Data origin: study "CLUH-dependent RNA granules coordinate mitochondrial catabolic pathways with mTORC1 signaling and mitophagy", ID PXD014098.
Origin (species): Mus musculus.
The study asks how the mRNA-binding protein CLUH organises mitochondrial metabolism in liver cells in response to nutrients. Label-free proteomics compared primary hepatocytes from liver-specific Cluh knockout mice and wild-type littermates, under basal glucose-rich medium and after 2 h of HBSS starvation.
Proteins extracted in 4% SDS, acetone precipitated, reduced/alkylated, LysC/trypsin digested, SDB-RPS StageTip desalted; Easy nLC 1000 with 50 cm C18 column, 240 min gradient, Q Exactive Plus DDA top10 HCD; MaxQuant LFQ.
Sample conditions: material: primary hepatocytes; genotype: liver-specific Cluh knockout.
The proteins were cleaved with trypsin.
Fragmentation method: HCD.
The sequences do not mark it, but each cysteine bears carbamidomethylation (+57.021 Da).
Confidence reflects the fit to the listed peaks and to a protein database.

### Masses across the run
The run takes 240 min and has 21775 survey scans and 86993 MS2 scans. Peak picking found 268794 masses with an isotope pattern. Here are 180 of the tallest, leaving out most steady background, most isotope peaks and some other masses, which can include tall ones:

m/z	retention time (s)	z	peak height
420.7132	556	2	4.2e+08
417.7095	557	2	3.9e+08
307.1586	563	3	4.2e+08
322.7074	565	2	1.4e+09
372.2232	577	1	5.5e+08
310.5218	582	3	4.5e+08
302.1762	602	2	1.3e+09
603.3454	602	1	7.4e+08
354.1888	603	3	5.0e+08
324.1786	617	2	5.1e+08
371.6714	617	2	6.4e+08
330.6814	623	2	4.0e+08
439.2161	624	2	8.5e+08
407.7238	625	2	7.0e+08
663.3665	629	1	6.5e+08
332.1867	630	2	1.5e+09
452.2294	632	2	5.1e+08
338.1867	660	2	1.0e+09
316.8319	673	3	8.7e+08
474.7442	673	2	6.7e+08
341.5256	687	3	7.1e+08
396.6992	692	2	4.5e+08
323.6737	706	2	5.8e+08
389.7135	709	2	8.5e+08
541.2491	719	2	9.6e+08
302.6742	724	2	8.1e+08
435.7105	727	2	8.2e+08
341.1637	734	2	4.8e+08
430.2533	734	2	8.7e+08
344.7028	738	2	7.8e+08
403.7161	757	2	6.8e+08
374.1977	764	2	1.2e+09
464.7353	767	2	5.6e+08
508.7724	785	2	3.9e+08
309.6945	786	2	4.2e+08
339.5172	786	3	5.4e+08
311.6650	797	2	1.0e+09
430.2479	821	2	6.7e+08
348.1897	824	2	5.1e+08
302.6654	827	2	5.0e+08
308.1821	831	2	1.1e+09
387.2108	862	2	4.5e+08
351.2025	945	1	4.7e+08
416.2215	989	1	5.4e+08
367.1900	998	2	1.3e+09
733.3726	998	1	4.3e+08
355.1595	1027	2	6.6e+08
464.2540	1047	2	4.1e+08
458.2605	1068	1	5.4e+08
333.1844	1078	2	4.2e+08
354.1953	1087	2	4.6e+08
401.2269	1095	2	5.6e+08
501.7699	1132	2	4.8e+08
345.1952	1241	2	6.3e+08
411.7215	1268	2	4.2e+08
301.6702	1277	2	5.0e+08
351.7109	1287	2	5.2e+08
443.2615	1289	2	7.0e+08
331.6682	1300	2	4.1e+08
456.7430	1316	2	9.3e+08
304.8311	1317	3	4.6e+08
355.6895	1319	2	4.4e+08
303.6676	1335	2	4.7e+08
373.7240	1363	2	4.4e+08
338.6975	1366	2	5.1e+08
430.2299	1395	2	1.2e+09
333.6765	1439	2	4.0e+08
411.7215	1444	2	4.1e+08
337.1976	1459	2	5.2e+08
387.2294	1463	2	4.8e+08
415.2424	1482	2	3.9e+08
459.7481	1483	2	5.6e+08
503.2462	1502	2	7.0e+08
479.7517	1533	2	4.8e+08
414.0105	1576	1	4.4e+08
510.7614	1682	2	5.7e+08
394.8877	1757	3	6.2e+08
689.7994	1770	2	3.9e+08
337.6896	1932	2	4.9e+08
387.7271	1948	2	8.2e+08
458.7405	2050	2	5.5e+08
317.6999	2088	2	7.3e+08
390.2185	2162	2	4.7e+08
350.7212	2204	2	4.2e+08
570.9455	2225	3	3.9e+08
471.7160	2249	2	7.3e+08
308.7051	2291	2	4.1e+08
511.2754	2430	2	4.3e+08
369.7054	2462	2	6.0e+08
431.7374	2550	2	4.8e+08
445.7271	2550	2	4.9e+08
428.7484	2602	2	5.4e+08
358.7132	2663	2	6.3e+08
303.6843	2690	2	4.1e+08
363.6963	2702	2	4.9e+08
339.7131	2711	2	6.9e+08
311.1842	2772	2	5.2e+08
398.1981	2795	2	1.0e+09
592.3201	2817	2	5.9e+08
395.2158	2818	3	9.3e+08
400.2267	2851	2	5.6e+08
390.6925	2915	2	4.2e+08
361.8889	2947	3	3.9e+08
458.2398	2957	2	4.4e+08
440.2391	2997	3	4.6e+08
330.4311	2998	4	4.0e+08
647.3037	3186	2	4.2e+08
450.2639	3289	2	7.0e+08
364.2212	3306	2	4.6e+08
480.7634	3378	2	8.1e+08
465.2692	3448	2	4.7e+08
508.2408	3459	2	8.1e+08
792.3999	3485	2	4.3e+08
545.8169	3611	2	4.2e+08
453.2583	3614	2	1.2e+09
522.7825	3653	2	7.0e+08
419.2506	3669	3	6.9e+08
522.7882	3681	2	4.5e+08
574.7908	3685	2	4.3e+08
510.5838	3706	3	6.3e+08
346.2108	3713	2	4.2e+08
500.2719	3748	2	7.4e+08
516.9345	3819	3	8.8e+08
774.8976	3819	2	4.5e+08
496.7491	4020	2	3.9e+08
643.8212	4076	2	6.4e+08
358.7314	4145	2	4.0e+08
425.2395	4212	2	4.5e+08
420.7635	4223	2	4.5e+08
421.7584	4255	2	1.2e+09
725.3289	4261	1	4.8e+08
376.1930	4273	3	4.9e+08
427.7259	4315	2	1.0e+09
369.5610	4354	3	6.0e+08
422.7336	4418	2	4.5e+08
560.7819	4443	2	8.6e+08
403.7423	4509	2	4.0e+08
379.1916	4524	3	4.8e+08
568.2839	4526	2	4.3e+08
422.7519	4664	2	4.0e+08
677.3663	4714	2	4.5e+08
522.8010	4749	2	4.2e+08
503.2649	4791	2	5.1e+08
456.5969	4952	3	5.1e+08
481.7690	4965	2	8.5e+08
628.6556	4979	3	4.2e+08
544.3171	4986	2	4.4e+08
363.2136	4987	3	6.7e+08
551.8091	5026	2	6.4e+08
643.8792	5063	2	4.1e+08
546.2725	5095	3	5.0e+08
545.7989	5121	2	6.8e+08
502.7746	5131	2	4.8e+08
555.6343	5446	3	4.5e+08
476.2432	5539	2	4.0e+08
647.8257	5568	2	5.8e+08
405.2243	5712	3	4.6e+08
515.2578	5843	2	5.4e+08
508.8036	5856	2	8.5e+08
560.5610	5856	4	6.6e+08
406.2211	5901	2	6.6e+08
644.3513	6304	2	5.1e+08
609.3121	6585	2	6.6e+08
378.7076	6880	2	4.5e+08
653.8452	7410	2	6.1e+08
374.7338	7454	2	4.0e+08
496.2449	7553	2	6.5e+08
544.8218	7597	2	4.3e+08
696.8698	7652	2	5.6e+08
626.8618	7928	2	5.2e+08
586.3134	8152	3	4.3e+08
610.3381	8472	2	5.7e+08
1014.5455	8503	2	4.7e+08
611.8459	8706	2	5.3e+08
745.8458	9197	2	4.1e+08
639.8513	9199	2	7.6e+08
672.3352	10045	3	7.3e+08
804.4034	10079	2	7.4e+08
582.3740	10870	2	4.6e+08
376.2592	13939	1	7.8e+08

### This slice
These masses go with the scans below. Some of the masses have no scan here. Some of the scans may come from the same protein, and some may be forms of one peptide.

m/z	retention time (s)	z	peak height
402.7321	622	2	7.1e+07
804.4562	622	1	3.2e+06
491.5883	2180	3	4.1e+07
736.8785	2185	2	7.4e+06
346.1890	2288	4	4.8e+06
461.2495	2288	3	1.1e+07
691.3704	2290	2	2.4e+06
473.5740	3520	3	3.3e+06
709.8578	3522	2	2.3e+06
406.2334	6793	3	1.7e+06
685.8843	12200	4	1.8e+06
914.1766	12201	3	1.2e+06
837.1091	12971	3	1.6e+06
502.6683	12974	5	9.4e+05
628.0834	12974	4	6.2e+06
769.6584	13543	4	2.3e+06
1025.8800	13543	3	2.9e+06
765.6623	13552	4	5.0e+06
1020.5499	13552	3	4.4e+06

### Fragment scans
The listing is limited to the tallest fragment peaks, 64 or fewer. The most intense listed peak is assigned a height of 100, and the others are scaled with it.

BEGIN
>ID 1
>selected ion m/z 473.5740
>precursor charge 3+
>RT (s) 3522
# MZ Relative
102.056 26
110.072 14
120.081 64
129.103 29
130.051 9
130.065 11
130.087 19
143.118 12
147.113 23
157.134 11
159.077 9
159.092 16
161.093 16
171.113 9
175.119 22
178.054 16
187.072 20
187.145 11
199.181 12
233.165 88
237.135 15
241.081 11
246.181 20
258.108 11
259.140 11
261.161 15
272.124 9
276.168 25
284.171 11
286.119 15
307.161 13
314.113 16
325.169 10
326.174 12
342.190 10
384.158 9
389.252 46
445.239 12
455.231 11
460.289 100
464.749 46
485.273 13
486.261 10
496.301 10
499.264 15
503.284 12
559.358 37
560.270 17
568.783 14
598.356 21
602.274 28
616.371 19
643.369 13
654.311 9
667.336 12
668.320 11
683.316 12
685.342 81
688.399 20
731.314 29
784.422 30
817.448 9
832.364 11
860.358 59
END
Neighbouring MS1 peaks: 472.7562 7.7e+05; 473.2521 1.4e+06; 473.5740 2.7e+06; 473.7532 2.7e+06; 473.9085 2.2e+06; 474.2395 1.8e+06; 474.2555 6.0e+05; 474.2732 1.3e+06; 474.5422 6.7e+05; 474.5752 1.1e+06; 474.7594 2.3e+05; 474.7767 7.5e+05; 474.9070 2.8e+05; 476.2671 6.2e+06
Call: ARNMEEEVAITR
P(correct): 0.99
Alternatives: none
Peak annotations: 102.056: Imm-E, 175.119: y1, 259.140: y2-NH3, 276.168: y2, 342.190: b3, 389.252: y3, 460.289: y4, 559.358: y5, 602.274: b5, 688.399: y6, 731.314: b6, 817.448: y7, 832.364: a7, 860.358: b7

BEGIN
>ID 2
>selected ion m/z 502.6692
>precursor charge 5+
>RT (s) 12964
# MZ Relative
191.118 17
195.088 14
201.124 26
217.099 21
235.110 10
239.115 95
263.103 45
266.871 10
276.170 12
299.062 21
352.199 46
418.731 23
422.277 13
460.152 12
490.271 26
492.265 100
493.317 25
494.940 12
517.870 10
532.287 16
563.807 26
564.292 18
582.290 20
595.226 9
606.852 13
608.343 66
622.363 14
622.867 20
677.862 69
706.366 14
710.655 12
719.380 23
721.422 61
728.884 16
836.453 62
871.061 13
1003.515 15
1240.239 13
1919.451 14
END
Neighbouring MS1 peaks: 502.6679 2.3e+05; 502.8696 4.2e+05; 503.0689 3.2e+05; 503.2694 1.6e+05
Call: THLTELQRFLDTAFDLDAFKK
P(correct): 0.99
Alternatives: none
Peak annotations: 235.110: internal-FD-CO, 239.115: b2, 263.103: internal-FD, 276.170: internal-FK, 352.199: b3, 418.731: y7 2+, 422.277: y3, 490.271: b8 2+, 492.265: y8 2+, 493.317: y4, 532.287: internal-RFLD, 563.807: b9 2+, 582.290: b5, 608.343: y5, 677.862: b11 2+, 719.380: b12-H2O 2+, 721.422: y6, 836.453: y7

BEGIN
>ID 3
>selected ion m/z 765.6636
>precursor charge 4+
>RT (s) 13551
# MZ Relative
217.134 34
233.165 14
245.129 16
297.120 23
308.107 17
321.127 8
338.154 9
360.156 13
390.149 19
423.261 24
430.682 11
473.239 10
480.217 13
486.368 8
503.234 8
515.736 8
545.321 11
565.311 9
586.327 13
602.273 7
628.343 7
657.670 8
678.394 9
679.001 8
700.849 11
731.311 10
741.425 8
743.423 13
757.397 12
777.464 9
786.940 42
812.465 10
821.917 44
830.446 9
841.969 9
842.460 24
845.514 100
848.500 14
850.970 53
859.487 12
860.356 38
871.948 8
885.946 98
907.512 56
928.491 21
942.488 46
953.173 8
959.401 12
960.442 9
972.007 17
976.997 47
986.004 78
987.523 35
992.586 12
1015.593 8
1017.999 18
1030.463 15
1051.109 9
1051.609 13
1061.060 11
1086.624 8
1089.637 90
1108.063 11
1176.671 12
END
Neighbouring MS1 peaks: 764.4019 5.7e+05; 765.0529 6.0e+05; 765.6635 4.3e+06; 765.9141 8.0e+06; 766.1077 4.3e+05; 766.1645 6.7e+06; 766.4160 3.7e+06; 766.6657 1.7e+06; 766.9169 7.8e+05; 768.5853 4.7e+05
Against scan 1, this peptide measures about 1640.93 Da heavier. The peaks in common include scan 1's b5, b6 and b7.
Call: ARNMEEEVAITRIEQLSPFPFDLLLK
P(correct): 0.99
Alternatives: none
Peak annotations: 217.134: internal-PF-CO, 245.129: internal-PF, 360.156: internal-PFD, 423.261: y7 2+, 430.682: b7 2+, 473.239: internal-PFDL, 480.217: b8 2+, 486.368: y4, 515.736: b9 2+, 545.321: y9 2+, 586.327: internal-PFDLL, 602.273: b5, 657.670: b17 3+, 700.849: b12 2+, 731.311: b6, 757.397: b13 2+, 821.917: b14 2+, 845.514: y7, 860.356: b7, 885.946: b15 2+, 942.488: b16 2+, 976.997: b17-H2O 2+, 986.004: b17 2+, 992.586: y8, 1015.593: y17 2+, 1030.463: b9, 1051.109: y18 2+, 1051.609: y18 2+ M+1, 1089.637: y9, 1108.063: b19 2+, 1176.671: y10

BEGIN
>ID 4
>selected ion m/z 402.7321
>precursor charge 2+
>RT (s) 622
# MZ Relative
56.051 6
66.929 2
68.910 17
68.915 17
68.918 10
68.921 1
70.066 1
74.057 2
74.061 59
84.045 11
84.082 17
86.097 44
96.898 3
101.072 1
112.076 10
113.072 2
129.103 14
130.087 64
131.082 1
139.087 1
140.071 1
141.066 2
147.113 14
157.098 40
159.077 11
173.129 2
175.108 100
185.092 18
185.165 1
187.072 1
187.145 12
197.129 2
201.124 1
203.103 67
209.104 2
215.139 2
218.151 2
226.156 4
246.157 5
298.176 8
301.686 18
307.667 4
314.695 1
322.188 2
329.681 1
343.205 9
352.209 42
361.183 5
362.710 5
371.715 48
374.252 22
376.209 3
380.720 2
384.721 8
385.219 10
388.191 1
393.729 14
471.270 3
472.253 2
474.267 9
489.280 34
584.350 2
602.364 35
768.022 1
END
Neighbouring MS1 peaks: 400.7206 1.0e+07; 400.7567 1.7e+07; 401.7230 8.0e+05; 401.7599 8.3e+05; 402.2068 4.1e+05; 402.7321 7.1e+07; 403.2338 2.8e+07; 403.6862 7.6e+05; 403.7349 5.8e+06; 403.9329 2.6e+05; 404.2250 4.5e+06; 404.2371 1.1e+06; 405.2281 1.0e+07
Call: TTIDRAK
P(correct): 0.99
Alternatives: none
Peak annotations: 74.061: a1, 84.082: Imm-K-NH3, 86.097: Imm-L/I, 129.103: y1-H2O, 130.087: y1-NH3, 147.113: y1, 175.108: a2, 185.092: b2-H2O, 187.145: internal-TI-CO, 197.129: internal-TI-H2O, 201.124: y2-NH3, 203.103: b2, 215.139: internal-TI, 218.151: y2, 298.176: b3-H2O, 301.686: y5 2+, 329.681: b6 2+, 343.205: y6-H2O 2+, 352.209: y6 2+, 374.252: y3, 385.219: internal-IDR, 393.729: precursor-H2O 2+, 471.270: y4-H2O, 472.253: y4-NH3, 489.280: y4, 584.350: y5-H2O, 602.364: y5

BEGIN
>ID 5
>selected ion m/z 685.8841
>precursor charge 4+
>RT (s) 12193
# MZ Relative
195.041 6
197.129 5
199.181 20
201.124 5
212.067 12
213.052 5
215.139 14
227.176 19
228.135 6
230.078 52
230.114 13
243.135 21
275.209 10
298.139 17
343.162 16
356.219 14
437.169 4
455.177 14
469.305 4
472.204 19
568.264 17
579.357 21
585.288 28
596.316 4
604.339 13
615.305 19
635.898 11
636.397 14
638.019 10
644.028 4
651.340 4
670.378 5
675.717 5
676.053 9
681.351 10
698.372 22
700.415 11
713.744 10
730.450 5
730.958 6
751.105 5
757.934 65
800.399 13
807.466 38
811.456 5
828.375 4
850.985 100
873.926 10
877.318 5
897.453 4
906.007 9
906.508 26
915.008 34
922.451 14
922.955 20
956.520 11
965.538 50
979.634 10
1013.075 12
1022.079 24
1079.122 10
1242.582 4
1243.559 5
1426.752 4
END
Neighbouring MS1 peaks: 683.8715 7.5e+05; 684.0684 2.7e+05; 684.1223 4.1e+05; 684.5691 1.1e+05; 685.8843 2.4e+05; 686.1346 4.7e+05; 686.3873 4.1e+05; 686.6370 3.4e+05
Call: DNLELILTQSVDEIGVRGDLVSVKK
P(correct): 0.99
Alternatives: none
Peak annotations: 197.129: internal-LT-H2O, 199.181: internal-LI-CO, 212.067: b2-H2O, 213.052: b2-NH3, 215.139: internal-LT, 227.176: internal-LI, 228.135: internal-NL, 230.078: b2, 230.114: internal-TQ, 243.135: internal-LE, 275.209: y2, 343.162: b3, 356.219: internal-LEL, 455.177: b4-NH3, 469.305: internal-LELI, 472.204: b4, 568.264: b5-NH3, 579.357: y11 2+, 585.288: b5, 635.898: y12 2+, 636.397: y12 2+ M+1, 644.028: y18 3+, 670.378: a6, 681.351: b6-NH3, 698.372: b6, 700.415: y13 2+, 757.934: y14 2+, 807.466: y15 2+, 811.456: b7, 850.985: y16 2+, 906.007: y17-H2O 2+, 906.508: y17-NH3 2+, 915.008: y17 2+, 965.538: y18 2+, 1013.075: y19-H2O 2+, 1022.079: y19 2+

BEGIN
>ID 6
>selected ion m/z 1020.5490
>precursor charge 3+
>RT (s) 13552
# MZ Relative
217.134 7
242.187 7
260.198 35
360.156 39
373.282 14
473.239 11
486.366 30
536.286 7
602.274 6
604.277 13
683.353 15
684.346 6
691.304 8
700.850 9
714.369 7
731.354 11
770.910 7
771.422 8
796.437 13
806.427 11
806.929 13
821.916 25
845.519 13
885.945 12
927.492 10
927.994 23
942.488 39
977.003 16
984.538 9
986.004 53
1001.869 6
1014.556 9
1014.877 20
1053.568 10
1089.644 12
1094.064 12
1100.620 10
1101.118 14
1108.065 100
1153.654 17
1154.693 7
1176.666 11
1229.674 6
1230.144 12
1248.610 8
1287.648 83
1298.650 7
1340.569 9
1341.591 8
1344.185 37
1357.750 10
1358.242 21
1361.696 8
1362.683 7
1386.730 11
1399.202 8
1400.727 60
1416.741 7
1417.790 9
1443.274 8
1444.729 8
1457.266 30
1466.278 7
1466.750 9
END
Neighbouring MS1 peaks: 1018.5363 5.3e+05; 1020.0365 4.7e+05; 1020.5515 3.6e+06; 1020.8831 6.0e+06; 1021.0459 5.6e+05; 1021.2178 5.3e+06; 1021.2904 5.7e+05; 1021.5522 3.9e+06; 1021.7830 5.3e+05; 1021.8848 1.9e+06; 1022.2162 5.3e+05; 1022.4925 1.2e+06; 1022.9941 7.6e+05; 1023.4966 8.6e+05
Same neutral mass as scan 3, at another charge and at about the same time. The peaks in common include scan 3's b15 2+, b16 2+, b17 2+, b19 2+, y4, y7, y9 and y10.
Call: ARNMEEEVAITRIEQLSPFPFDLLLK
P(correct): 0.99
Alternatives: none
Peak annotations: 242.187: y2-H2O, 260.198: y2, 360.156: internal-PFD, 373.282: y3, 473.239: internal-PFDL, 486.366: y4, 602.274: b5, 604.277: internal-PFPFD, 700.850: b12 2+, 821.916: b14 2+, 845.519: y7, 885.945: b15 2+, 942.488: b16 2+, 977.003: b17-H2O 2+, 986.004: b17 2+, 1014.556: precursor-H2O 3+, 1014.877: precursor-NH3 3+, 1089.644: y9, 1108.065: b19 2+, 1176.666: y10, 1229.674: y21 2+, 1287.648: b22 2+, 1344.185: b23 2+, 1400.727: b24 2+, 1416.741: y24 2+, 1457.266: b25 2+

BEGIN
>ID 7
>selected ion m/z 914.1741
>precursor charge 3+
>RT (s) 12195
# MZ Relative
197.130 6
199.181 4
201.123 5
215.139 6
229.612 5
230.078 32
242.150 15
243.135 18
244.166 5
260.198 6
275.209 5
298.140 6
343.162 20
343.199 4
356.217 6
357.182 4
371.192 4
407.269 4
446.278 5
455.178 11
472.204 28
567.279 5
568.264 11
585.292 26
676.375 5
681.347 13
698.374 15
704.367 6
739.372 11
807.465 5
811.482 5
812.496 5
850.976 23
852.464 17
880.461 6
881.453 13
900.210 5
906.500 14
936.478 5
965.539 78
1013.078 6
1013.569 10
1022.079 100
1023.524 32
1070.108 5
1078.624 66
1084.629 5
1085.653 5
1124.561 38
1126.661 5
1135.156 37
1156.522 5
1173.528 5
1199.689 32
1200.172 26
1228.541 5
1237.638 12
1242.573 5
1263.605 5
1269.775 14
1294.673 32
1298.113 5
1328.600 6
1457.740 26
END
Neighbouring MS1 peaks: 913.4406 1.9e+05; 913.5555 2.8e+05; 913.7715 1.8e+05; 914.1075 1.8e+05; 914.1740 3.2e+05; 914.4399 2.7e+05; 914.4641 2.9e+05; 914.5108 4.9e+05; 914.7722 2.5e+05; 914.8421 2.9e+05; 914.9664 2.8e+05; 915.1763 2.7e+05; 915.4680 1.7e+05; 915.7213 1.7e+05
The same neutral mass as scan 5, at another charge and at about the same time. Shared peaks include that scan's b4, b5, b6, y2, y15 2+, y16 2+, y18 2+ and y19 2+.
Call: DNLELILTQSVDEIGVRGDLVSVKK
P(correct): 0.90
Alternatives: none
Peak annotations: 197.130: internal-LT-H2O, 215.139: internal-LT, 230.078: b2, 243.135: internal-LE, 275.209: y2, 343.162: b3, 343.199: internal-LTQ, 356.217: internal-LEL, 455.178: b4-NH3, 472.204: b4, 567.279: b5-H2O, 568.264: b5-NH3, 585.292: b5, 681.347: b6-NH3, 698.374: b6, 807.465: y15 2+, 850.976: y16 2+, 906.500: y17-NH3 2+, 965.539: y18 2+, 1013.078: y19-H2O 2+, 1013.569: y19-NH3 2+, 1022.079: y19 2+, 1070.108: y20-NH3 2+, 1078.624: y20 2+, 1126.661: y21-NH3 2+, 1135.156: y21 2+, 1199.689: y22 2+
Probable co-eluting peptide: GALEYGITSDDIFWLK (2+, m/z 914.47): 242.150: b3, 260.198: y2, 371.192: b4, 446.278: y3, 704.367: b7, 1023.524: y8, 1124.561: y9, 1294.673: y11, 1457.740: y12

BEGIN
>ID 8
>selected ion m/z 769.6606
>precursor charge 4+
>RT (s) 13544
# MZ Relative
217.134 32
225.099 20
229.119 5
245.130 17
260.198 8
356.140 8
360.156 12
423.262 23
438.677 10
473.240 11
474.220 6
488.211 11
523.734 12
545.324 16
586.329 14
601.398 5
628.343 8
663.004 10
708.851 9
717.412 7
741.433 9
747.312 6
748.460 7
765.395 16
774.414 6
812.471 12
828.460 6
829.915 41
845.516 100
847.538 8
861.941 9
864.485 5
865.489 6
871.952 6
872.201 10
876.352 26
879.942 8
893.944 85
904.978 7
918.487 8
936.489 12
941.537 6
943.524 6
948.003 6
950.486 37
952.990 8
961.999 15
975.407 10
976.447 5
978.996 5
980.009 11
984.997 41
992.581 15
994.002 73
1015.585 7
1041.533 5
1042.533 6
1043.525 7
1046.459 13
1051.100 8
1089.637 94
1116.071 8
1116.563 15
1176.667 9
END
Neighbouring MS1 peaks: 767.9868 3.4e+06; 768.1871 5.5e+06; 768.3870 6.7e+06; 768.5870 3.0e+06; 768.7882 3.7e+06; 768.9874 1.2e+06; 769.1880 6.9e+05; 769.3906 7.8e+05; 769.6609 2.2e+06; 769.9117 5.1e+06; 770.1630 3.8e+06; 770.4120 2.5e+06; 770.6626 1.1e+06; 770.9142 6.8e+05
Compared with scan 3, the neutral mass is about 15.99 Da heavier. Shared peaks include that scan's y7, y7 2+, y8, y9, y9 2+, y10, y17 2+ and y18 2+. Shifted by that mass, divided by the ion's charge: that scan's b6 to 747.312, b7 to 876.352, b7 2+ to 438.677, b8 2+ to 488.211, b9 to 1046.459.
Call: ARNM[Oxidation]EEEVAITRIEQLSPFPFDLLLK
P(correct): 0.99
Alternatives: none
Peak annotations: 217.134: internal-PF-CO, 229.119: internal-EV, 245.130: internal-PF, 260.198: y2, 360.156: internal-PFD, 423.262: y7 2+, 438.677: b7 2+, 473.240: internal-PFDL, 488.211: b8 2+, 523.734: b9 2+, 545.324: y9 2+, 586.329: internal-PFDLL, 601.398: y5, 663.004: b17 3+, 708.851: b12 2+, 747.312: b6, 748.460: y6, 765.395: b13 2+, 829.915: b14 2+, 845.516: y7, 876.352: b7, 893.944: b15 2+, 950.486: b16 2+, 984.997: b17-H2O 2+, 992.581: y8, 994.002: b17 2+, 1015.585: y17 2+, 1042.533: b18 2+, 1046.459: b9, 1051.100: y18 2+, 1089.637: y9, 1116.071: b19 2+, 1116.563: b19 2+ M+1, 1176.667: y10

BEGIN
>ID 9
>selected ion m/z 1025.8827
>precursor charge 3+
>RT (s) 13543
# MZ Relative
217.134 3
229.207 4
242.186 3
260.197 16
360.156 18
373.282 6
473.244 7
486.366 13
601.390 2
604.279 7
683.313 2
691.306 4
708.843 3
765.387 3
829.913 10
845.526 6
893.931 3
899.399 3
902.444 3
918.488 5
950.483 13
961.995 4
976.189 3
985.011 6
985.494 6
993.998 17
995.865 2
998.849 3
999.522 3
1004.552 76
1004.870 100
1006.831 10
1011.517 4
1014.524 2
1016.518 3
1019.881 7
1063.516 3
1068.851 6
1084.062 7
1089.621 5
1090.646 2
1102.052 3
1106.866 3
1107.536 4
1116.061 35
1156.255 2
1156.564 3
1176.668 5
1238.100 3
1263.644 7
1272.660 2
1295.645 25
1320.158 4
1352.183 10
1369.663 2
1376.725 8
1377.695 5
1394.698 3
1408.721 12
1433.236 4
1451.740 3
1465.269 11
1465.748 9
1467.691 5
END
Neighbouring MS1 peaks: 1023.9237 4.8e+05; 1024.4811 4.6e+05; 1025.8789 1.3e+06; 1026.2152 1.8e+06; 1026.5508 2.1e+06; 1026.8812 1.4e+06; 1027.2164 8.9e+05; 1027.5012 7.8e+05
Same neutral mass as scan 8, at another charge and at about the same time. Recurring here: that scan's b16 2+, b17 2+, b19 2+, y2, y5, y7, y9 and y10.
Call: ARNM[Oxidation]EEEVAITRIEQLSPFPFDLLLK
P(correct): 0.90
Alternatives: none
Peak annotations: 242.186: y2-H2O, 260.197: y2, 360.156: internal-PFD, 373.282: y3, 473.244: internal-PFDL, 486.366: y4, 601.390: y5, 604.279: internal-PFPFD, 683.313: b6-CH4SO, 708.843: b12 2+, 765.387: b13 2+, 829.913: b14 2+, 845.526: y7, 893.931: b15 2+, 950.483: b16 2+, 985.011: b17-H2O 2+, 985.494: b17-NH3 2+, 993.998: b17 2+, 1004.552: precursor-CH4SO 3+, 1019.881: precursor-H2O 3+, 1089.621: y9, 1107.536: b19-NH3 2+, 1116.061: b19 2+, 1176.668: y10, 1238.100: b21 2+, 1295.645: b22 2+, 1352.183: b23 2+, 1408.721: b24 2+, 1465.269: b25 2+

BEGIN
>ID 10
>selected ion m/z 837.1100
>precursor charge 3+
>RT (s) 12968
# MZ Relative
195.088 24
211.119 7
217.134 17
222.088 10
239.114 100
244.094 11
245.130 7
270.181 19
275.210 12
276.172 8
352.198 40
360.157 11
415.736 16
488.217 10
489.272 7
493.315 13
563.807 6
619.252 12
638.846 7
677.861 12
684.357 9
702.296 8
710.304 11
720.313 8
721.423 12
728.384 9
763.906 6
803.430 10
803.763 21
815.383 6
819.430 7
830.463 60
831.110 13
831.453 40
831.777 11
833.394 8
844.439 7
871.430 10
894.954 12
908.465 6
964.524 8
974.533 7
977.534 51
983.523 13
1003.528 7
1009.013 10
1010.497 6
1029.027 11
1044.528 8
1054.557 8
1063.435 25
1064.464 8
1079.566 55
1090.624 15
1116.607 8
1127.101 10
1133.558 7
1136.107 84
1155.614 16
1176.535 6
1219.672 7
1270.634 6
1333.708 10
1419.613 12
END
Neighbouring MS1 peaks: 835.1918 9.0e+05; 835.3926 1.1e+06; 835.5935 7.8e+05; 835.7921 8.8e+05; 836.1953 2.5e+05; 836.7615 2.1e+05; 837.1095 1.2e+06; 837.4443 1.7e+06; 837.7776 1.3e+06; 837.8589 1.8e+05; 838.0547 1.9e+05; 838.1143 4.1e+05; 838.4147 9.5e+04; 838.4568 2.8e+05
The same neutral mass as scan 2, at another charge and at about the same time. Shared peaks include scan 2's b2, b3, b9 2+, b11 2+, y4 and y6.
Call: THLTELQRFLDTAFDLDAFKK
P(correct): 0.99
Alternatives: none
Peak annotations: 211.119: a2, 239.114: b2, 275.210: y2, 276.172: internal-FK, 352.198: b3, 493.315: y4, 563.807: b9 2+, 677.861: b11 2+, 721.423: y6, 728.384: b12 2+, 763.906: b13 2+, 803.430: y20 3+, 803.763: y20 3+ M+1, 819.430: y7-NH3, 831.110: precursor-H2O 3+, 894.954: b15 2+, 964.524: y16 2+, 983.523: y8, 1009.013: b17 2+, 1044.528: b18 2+, 1054.557: y9, 1079.566: y18 2+, 1127.101: y19-H2O 2+, 1136.107: y19 2+, 1155.614: y10, 1270.634: y11

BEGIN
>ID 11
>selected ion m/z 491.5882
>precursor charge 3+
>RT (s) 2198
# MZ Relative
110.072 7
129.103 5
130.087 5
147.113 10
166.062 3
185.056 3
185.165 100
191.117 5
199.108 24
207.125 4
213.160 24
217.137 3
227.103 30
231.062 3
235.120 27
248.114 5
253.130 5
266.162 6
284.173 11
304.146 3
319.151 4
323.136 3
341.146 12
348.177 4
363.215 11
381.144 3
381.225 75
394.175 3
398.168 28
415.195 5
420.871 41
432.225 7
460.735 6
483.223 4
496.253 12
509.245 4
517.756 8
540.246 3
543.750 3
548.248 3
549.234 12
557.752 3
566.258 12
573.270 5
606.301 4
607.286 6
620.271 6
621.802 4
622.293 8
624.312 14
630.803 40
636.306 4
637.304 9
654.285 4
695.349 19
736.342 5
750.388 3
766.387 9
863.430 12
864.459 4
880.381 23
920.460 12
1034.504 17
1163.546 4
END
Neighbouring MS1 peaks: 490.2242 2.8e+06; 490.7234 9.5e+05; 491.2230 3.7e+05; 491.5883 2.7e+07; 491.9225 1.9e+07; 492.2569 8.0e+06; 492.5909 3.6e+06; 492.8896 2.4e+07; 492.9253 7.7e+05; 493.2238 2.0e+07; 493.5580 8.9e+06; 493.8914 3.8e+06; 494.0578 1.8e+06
Call: VIPENGPAAQDPHK
P(correct): 0.99
Alternatives: none
Peak annotations: 110.072: Imm-H, 129.103: y1-H2O, 130.087: y1-NH3, 147.113: y1, 185.165: a2, 191.117: y3 2+, 199.108: internal-PE-CO, 207.125: internal-PH-CO, 213.160: b2, 227.103: internal-PE, 235.120: internal-PH, 266.162: y2-H2O, 284.173: y2, 304.146: y5-NH3 2+, 323.136: internal-PEN-H2O, 341.146: internal-PEN, 348.177: y6 2+, 363.215: y3-H2O, 381.225: y3, 398.168: internal-PENG, 420.871: y12 3+, 432.225: y8 2+, 460.735: y9 2+, 483.223: internal-PAAQD, 496.253: y4, 509.245: y10-NH3 2+, 517.756: y10 2+, 566.258: internal-PENGPA, 573.270: y11-H2O 2+, 606.301: y5-H2O, 607.286: y5-NH3, 621.802: y12-H2O 2+, 622.293: y12-NH3 2+, 624.312: y5, 630.803: y12 2+, 695.349: y6, 766.387: y7, 920.460: y9, 1034.504: y10, 1163.546: y11

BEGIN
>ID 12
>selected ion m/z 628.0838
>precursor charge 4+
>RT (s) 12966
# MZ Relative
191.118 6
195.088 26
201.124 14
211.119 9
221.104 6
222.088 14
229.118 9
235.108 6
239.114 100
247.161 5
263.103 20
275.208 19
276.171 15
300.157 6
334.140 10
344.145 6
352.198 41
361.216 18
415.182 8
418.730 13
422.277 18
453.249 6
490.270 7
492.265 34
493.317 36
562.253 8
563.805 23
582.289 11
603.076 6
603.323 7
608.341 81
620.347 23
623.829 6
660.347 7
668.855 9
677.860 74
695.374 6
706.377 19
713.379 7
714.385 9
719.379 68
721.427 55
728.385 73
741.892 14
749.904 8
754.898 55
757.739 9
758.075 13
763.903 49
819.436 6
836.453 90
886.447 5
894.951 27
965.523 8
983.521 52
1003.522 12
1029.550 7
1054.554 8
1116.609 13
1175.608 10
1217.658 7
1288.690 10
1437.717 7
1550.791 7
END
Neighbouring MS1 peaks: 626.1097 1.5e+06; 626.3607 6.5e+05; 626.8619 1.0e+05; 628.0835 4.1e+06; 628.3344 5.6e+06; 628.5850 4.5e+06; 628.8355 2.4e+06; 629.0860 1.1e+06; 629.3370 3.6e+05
The same neutral mass as scan 10, in a different charge state and at about the same time. The peaks in common include that scan's b12 2+, b13 2+, b15 2+, y2, y4, y6, y8 and y9.
Call: THLTELQRFLDTAFDLDAFKK
P(correct): 0.99
Alternatives: none
Peak annotations: 201.124: internal-LD-CO, 211.119: a2, 221.104: b2-H2O, 229.118: internal-LD, 235.108: internal-FD-CO, 239.114: b2, 247.161: y4 2+, 263.103: internal-FD, 275.208: y2, 276.171: internal-FK, 300.157: internal-LDA, 334.140: internal-AFD, 344.145: internal-DLD, 352.198: b3, 361.216: y6 2+, 415.182: internal-DLDA, 418.730: y7 2+, 422.277: y3, 453.249: b4, 490.270: b8 2+, 492.265: y8 2+, 493.317: y4, 563.805: b9 2+, 582.289: b5, 608.341: y5, 620.347: b10 2+, 623.829: precursor-NH3 4+, 668.855: b11-H2O 2+, 677.860: b11 2+, 695.374: b6, 719.379: b12-H2O 2+, 721.427: y6, 728.385: b12 2+, 754.898: b13-H2O 2+, 757.739: y19 3+, 758.075: y19 3+ M+1, 763.903: b13 2+, 836.453: y7, 894.951: b15 2+, 983.521: y8, 1054.554: y9

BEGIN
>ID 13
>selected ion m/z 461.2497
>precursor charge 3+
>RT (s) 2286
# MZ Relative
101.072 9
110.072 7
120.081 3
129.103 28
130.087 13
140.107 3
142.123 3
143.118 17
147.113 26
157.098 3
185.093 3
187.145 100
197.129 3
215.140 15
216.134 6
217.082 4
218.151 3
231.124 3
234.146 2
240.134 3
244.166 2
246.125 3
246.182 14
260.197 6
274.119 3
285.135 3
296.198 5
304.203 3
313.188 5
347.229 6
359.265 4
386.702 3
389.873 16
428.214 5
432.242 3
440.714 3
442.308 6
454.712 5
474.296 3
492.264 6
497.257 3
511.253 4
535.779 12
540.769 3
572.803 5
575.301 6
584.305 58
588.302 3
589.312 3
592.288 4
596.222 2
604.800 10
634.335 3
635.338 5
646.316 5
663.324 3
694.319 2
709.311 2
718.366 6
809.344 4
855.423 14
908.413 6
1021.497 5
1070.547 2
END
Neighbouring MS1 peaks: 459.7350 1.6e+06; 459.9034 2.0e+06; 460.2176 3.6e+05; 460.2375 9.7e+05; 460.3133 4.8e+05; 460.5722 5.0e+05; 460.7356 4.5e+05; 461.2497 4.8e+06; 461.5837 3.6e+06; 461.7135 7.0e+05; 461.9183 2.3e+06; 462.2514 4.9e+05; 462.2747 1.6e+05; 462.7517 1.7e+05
Call: TLPSKHEDDVLK
P(correct): 0.99
Alternatives: none
Peak annotations: 110.072: Imm-H, 129.103: y1-H2O, 130.087: y1-NH3, 147.113: y1, 157.098: internal-PS-CO, 185.093: internal-PS, 187.145: a2, 197.129: b2-H2O, 215.140: b2, 216.134: internal-SK, 260.197: y2, 313.188: internal-PSK, 359.265: y3, 389.873: y10 3+, 428.214: y7 2+, 474.296: y4, 492.264: y8 2+, 535.779: y9 2+, 575.301: y10-H2O 2+, 584.305: y10 2+, 589.312: y5, 694.319: internal-PSKHED, 718.366: y6, 855.423: y7, 1070.547: y9

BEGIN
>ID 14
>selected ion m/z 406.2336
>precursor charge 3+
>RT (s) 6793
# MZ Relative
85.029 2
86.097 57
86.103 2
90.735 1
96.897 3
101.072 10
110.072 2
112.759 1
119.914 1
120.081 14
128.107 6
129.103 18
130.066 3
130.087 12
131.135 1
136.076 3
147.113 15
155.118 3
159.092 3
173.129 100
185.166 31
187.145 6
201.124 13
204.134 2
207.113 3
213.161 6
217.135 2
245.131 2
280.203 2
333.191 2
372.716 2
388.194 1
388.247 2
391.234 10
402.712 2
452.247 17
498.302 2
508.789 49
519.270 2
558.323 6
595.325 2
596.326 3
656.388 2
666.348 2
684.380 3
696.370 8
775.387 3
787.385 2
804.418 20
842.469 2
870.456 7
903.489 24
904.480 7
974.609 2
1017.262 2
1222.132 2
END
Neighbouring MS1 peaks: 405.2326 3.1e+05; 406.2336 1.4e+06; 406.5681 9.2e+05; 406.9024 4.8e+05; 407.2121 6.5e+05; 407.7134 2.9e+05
Call: TVIVERWWK
P(correct): 0.99
Alternatives: none
Peak annotations: 86.097: Imm-L/I, 129.103: y1-H2O, 130.087: y1-NH3, 147.113: y1, 159.092: Imm-W, 173.129: a2, 185.166: internal-VI-CO, 201.124: b2, 213.161: internal-VI, 333.191: y2, 402.712: y5 2+, 452.247: y6 2+, 498.302: internal-IVER, 508.789: y7 2+, 519.270: y3, 558.323: y8 2+, 787.385: y5-NH3, 804.418: y5, 903.489: y6

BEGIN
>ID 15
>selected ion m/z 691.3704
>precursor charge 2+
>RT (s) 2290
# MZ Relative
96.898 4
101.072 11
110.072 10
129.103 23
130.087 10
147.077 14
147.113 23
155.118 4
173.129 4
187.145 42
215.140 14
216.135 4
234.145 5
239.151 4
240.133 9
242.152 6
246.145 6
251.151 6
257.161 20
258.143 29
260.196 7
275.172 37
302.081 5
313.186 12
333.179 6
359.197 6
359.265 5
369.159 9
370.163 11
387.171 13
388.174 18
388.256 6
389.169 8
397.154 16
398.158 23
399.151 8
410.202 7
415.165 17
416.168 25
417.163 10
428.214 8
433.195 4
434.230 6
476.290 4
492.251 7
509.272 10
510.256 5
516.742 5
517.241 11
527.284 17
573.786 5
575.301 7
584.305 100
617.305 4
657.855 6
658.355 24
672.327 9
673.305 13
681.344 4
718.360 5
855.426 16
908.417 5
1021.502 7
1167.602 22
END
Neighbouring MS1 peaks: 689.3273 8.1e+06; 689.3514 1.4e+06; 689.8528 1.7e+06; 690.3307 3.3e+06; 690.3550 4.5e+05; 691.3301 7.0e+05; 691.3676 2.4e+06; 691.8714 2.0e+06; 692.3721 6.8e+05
The same neutral mass as scan 13, at another charge and at about the same time. The peaks in common include that scan's b2, y1, y2, y3, y6, y7, y7 2+ and y10 2+.
Call: TLPSKHEDDVLK
P(correct): 0.99
Alternatives: none
Peak annotations: 110.072: Imm-H, 129.103: y1-H2O, 130.087: y1-NH3, 147.113: y1, 187.145: a2, 215.140: b2, 260.196: y2, 313.186: internal-PSK, 359.265: y3, 428.214: y7 2+, 575.301: y10-H2O 2+, 584.305: y10 2+, 718.360: y6, 855.426: y7, 1167.602: y10

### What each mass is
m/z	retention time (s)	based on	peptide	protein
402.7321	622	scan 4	TTIDRAK	Ogdh
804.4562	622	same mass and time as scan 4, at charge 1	TTIDRAK	Ogdh
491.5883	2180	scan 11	VIPENGPAAQDPHK	Ogdh
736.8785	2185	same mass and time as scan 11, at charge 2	VIPENGPAAQDPHK	Ogdh
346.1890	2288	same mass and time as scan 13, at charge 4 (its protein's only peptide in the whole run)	TLPSKHEDDVLK	Cyp4f15 (rests on one peptide)
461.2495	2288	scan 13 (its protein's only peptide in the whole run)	TLPSKHEDDVLK	Cyp4f15 (rests on one peptide)
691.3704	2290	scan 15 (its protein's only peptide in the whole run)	TLPSKHEDDVLK	Cyp4f15 (rests on one peptide)
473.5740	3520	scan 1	ARNMEEEVAITR	Ogdh
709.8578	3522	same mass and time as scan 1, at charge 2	ARNMEEEVAITR	Ogdh
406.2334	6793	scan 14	TVIVERWWK	Mrpl9
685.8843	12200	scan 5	DNLELILTQSVDEIGVRGDLVSVKK	Mrpl9
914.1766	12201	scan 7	DNLELILTQSVDEIGVRGDLVSVKK	Mrpl9
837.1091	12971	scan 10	THLTELQRFLDTAFDLDAFKK	Ogdh
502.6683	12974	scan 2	THLTELQRFLDTAFDLDAFKK	Ogdh
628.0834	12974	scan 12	THLTELQRFLDTAFDLDAFKK	Ogdh
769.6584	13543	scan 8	ARNM[Oxidation]EEEVAITRIEQLSPFPFDLLLK	Ogdh
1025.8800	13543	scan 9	ARNM[Oxidation]EEEVAITRIEQLSPFPFDLLLK	Ogdh
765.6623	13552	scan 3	ARNMEEEVAITRIEQLSPFPFDLLLK	Ogdh
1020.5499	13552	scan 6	ARNMEEEVAITRIEQLSPFPFDLLLK	Ogdh

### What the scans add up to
- Scans 1, 2, 3, 4, 6, 8, 9, 10, 11 and 12: 5 peptides of 2-oxoglutarate dehydrogenase complex component E1 (Ogdh, Q60597). These scans cover residues 884-897, 918-943, 975-981 and 1001-1021 of its 1023 residues.
- Scans 5, 7 and 14: 2 peptides of Large ribosomal subunit protein bL9m (Mrpl9, Q99N94). These scans cover residues 50-58 and 89-113 of its 265 residues.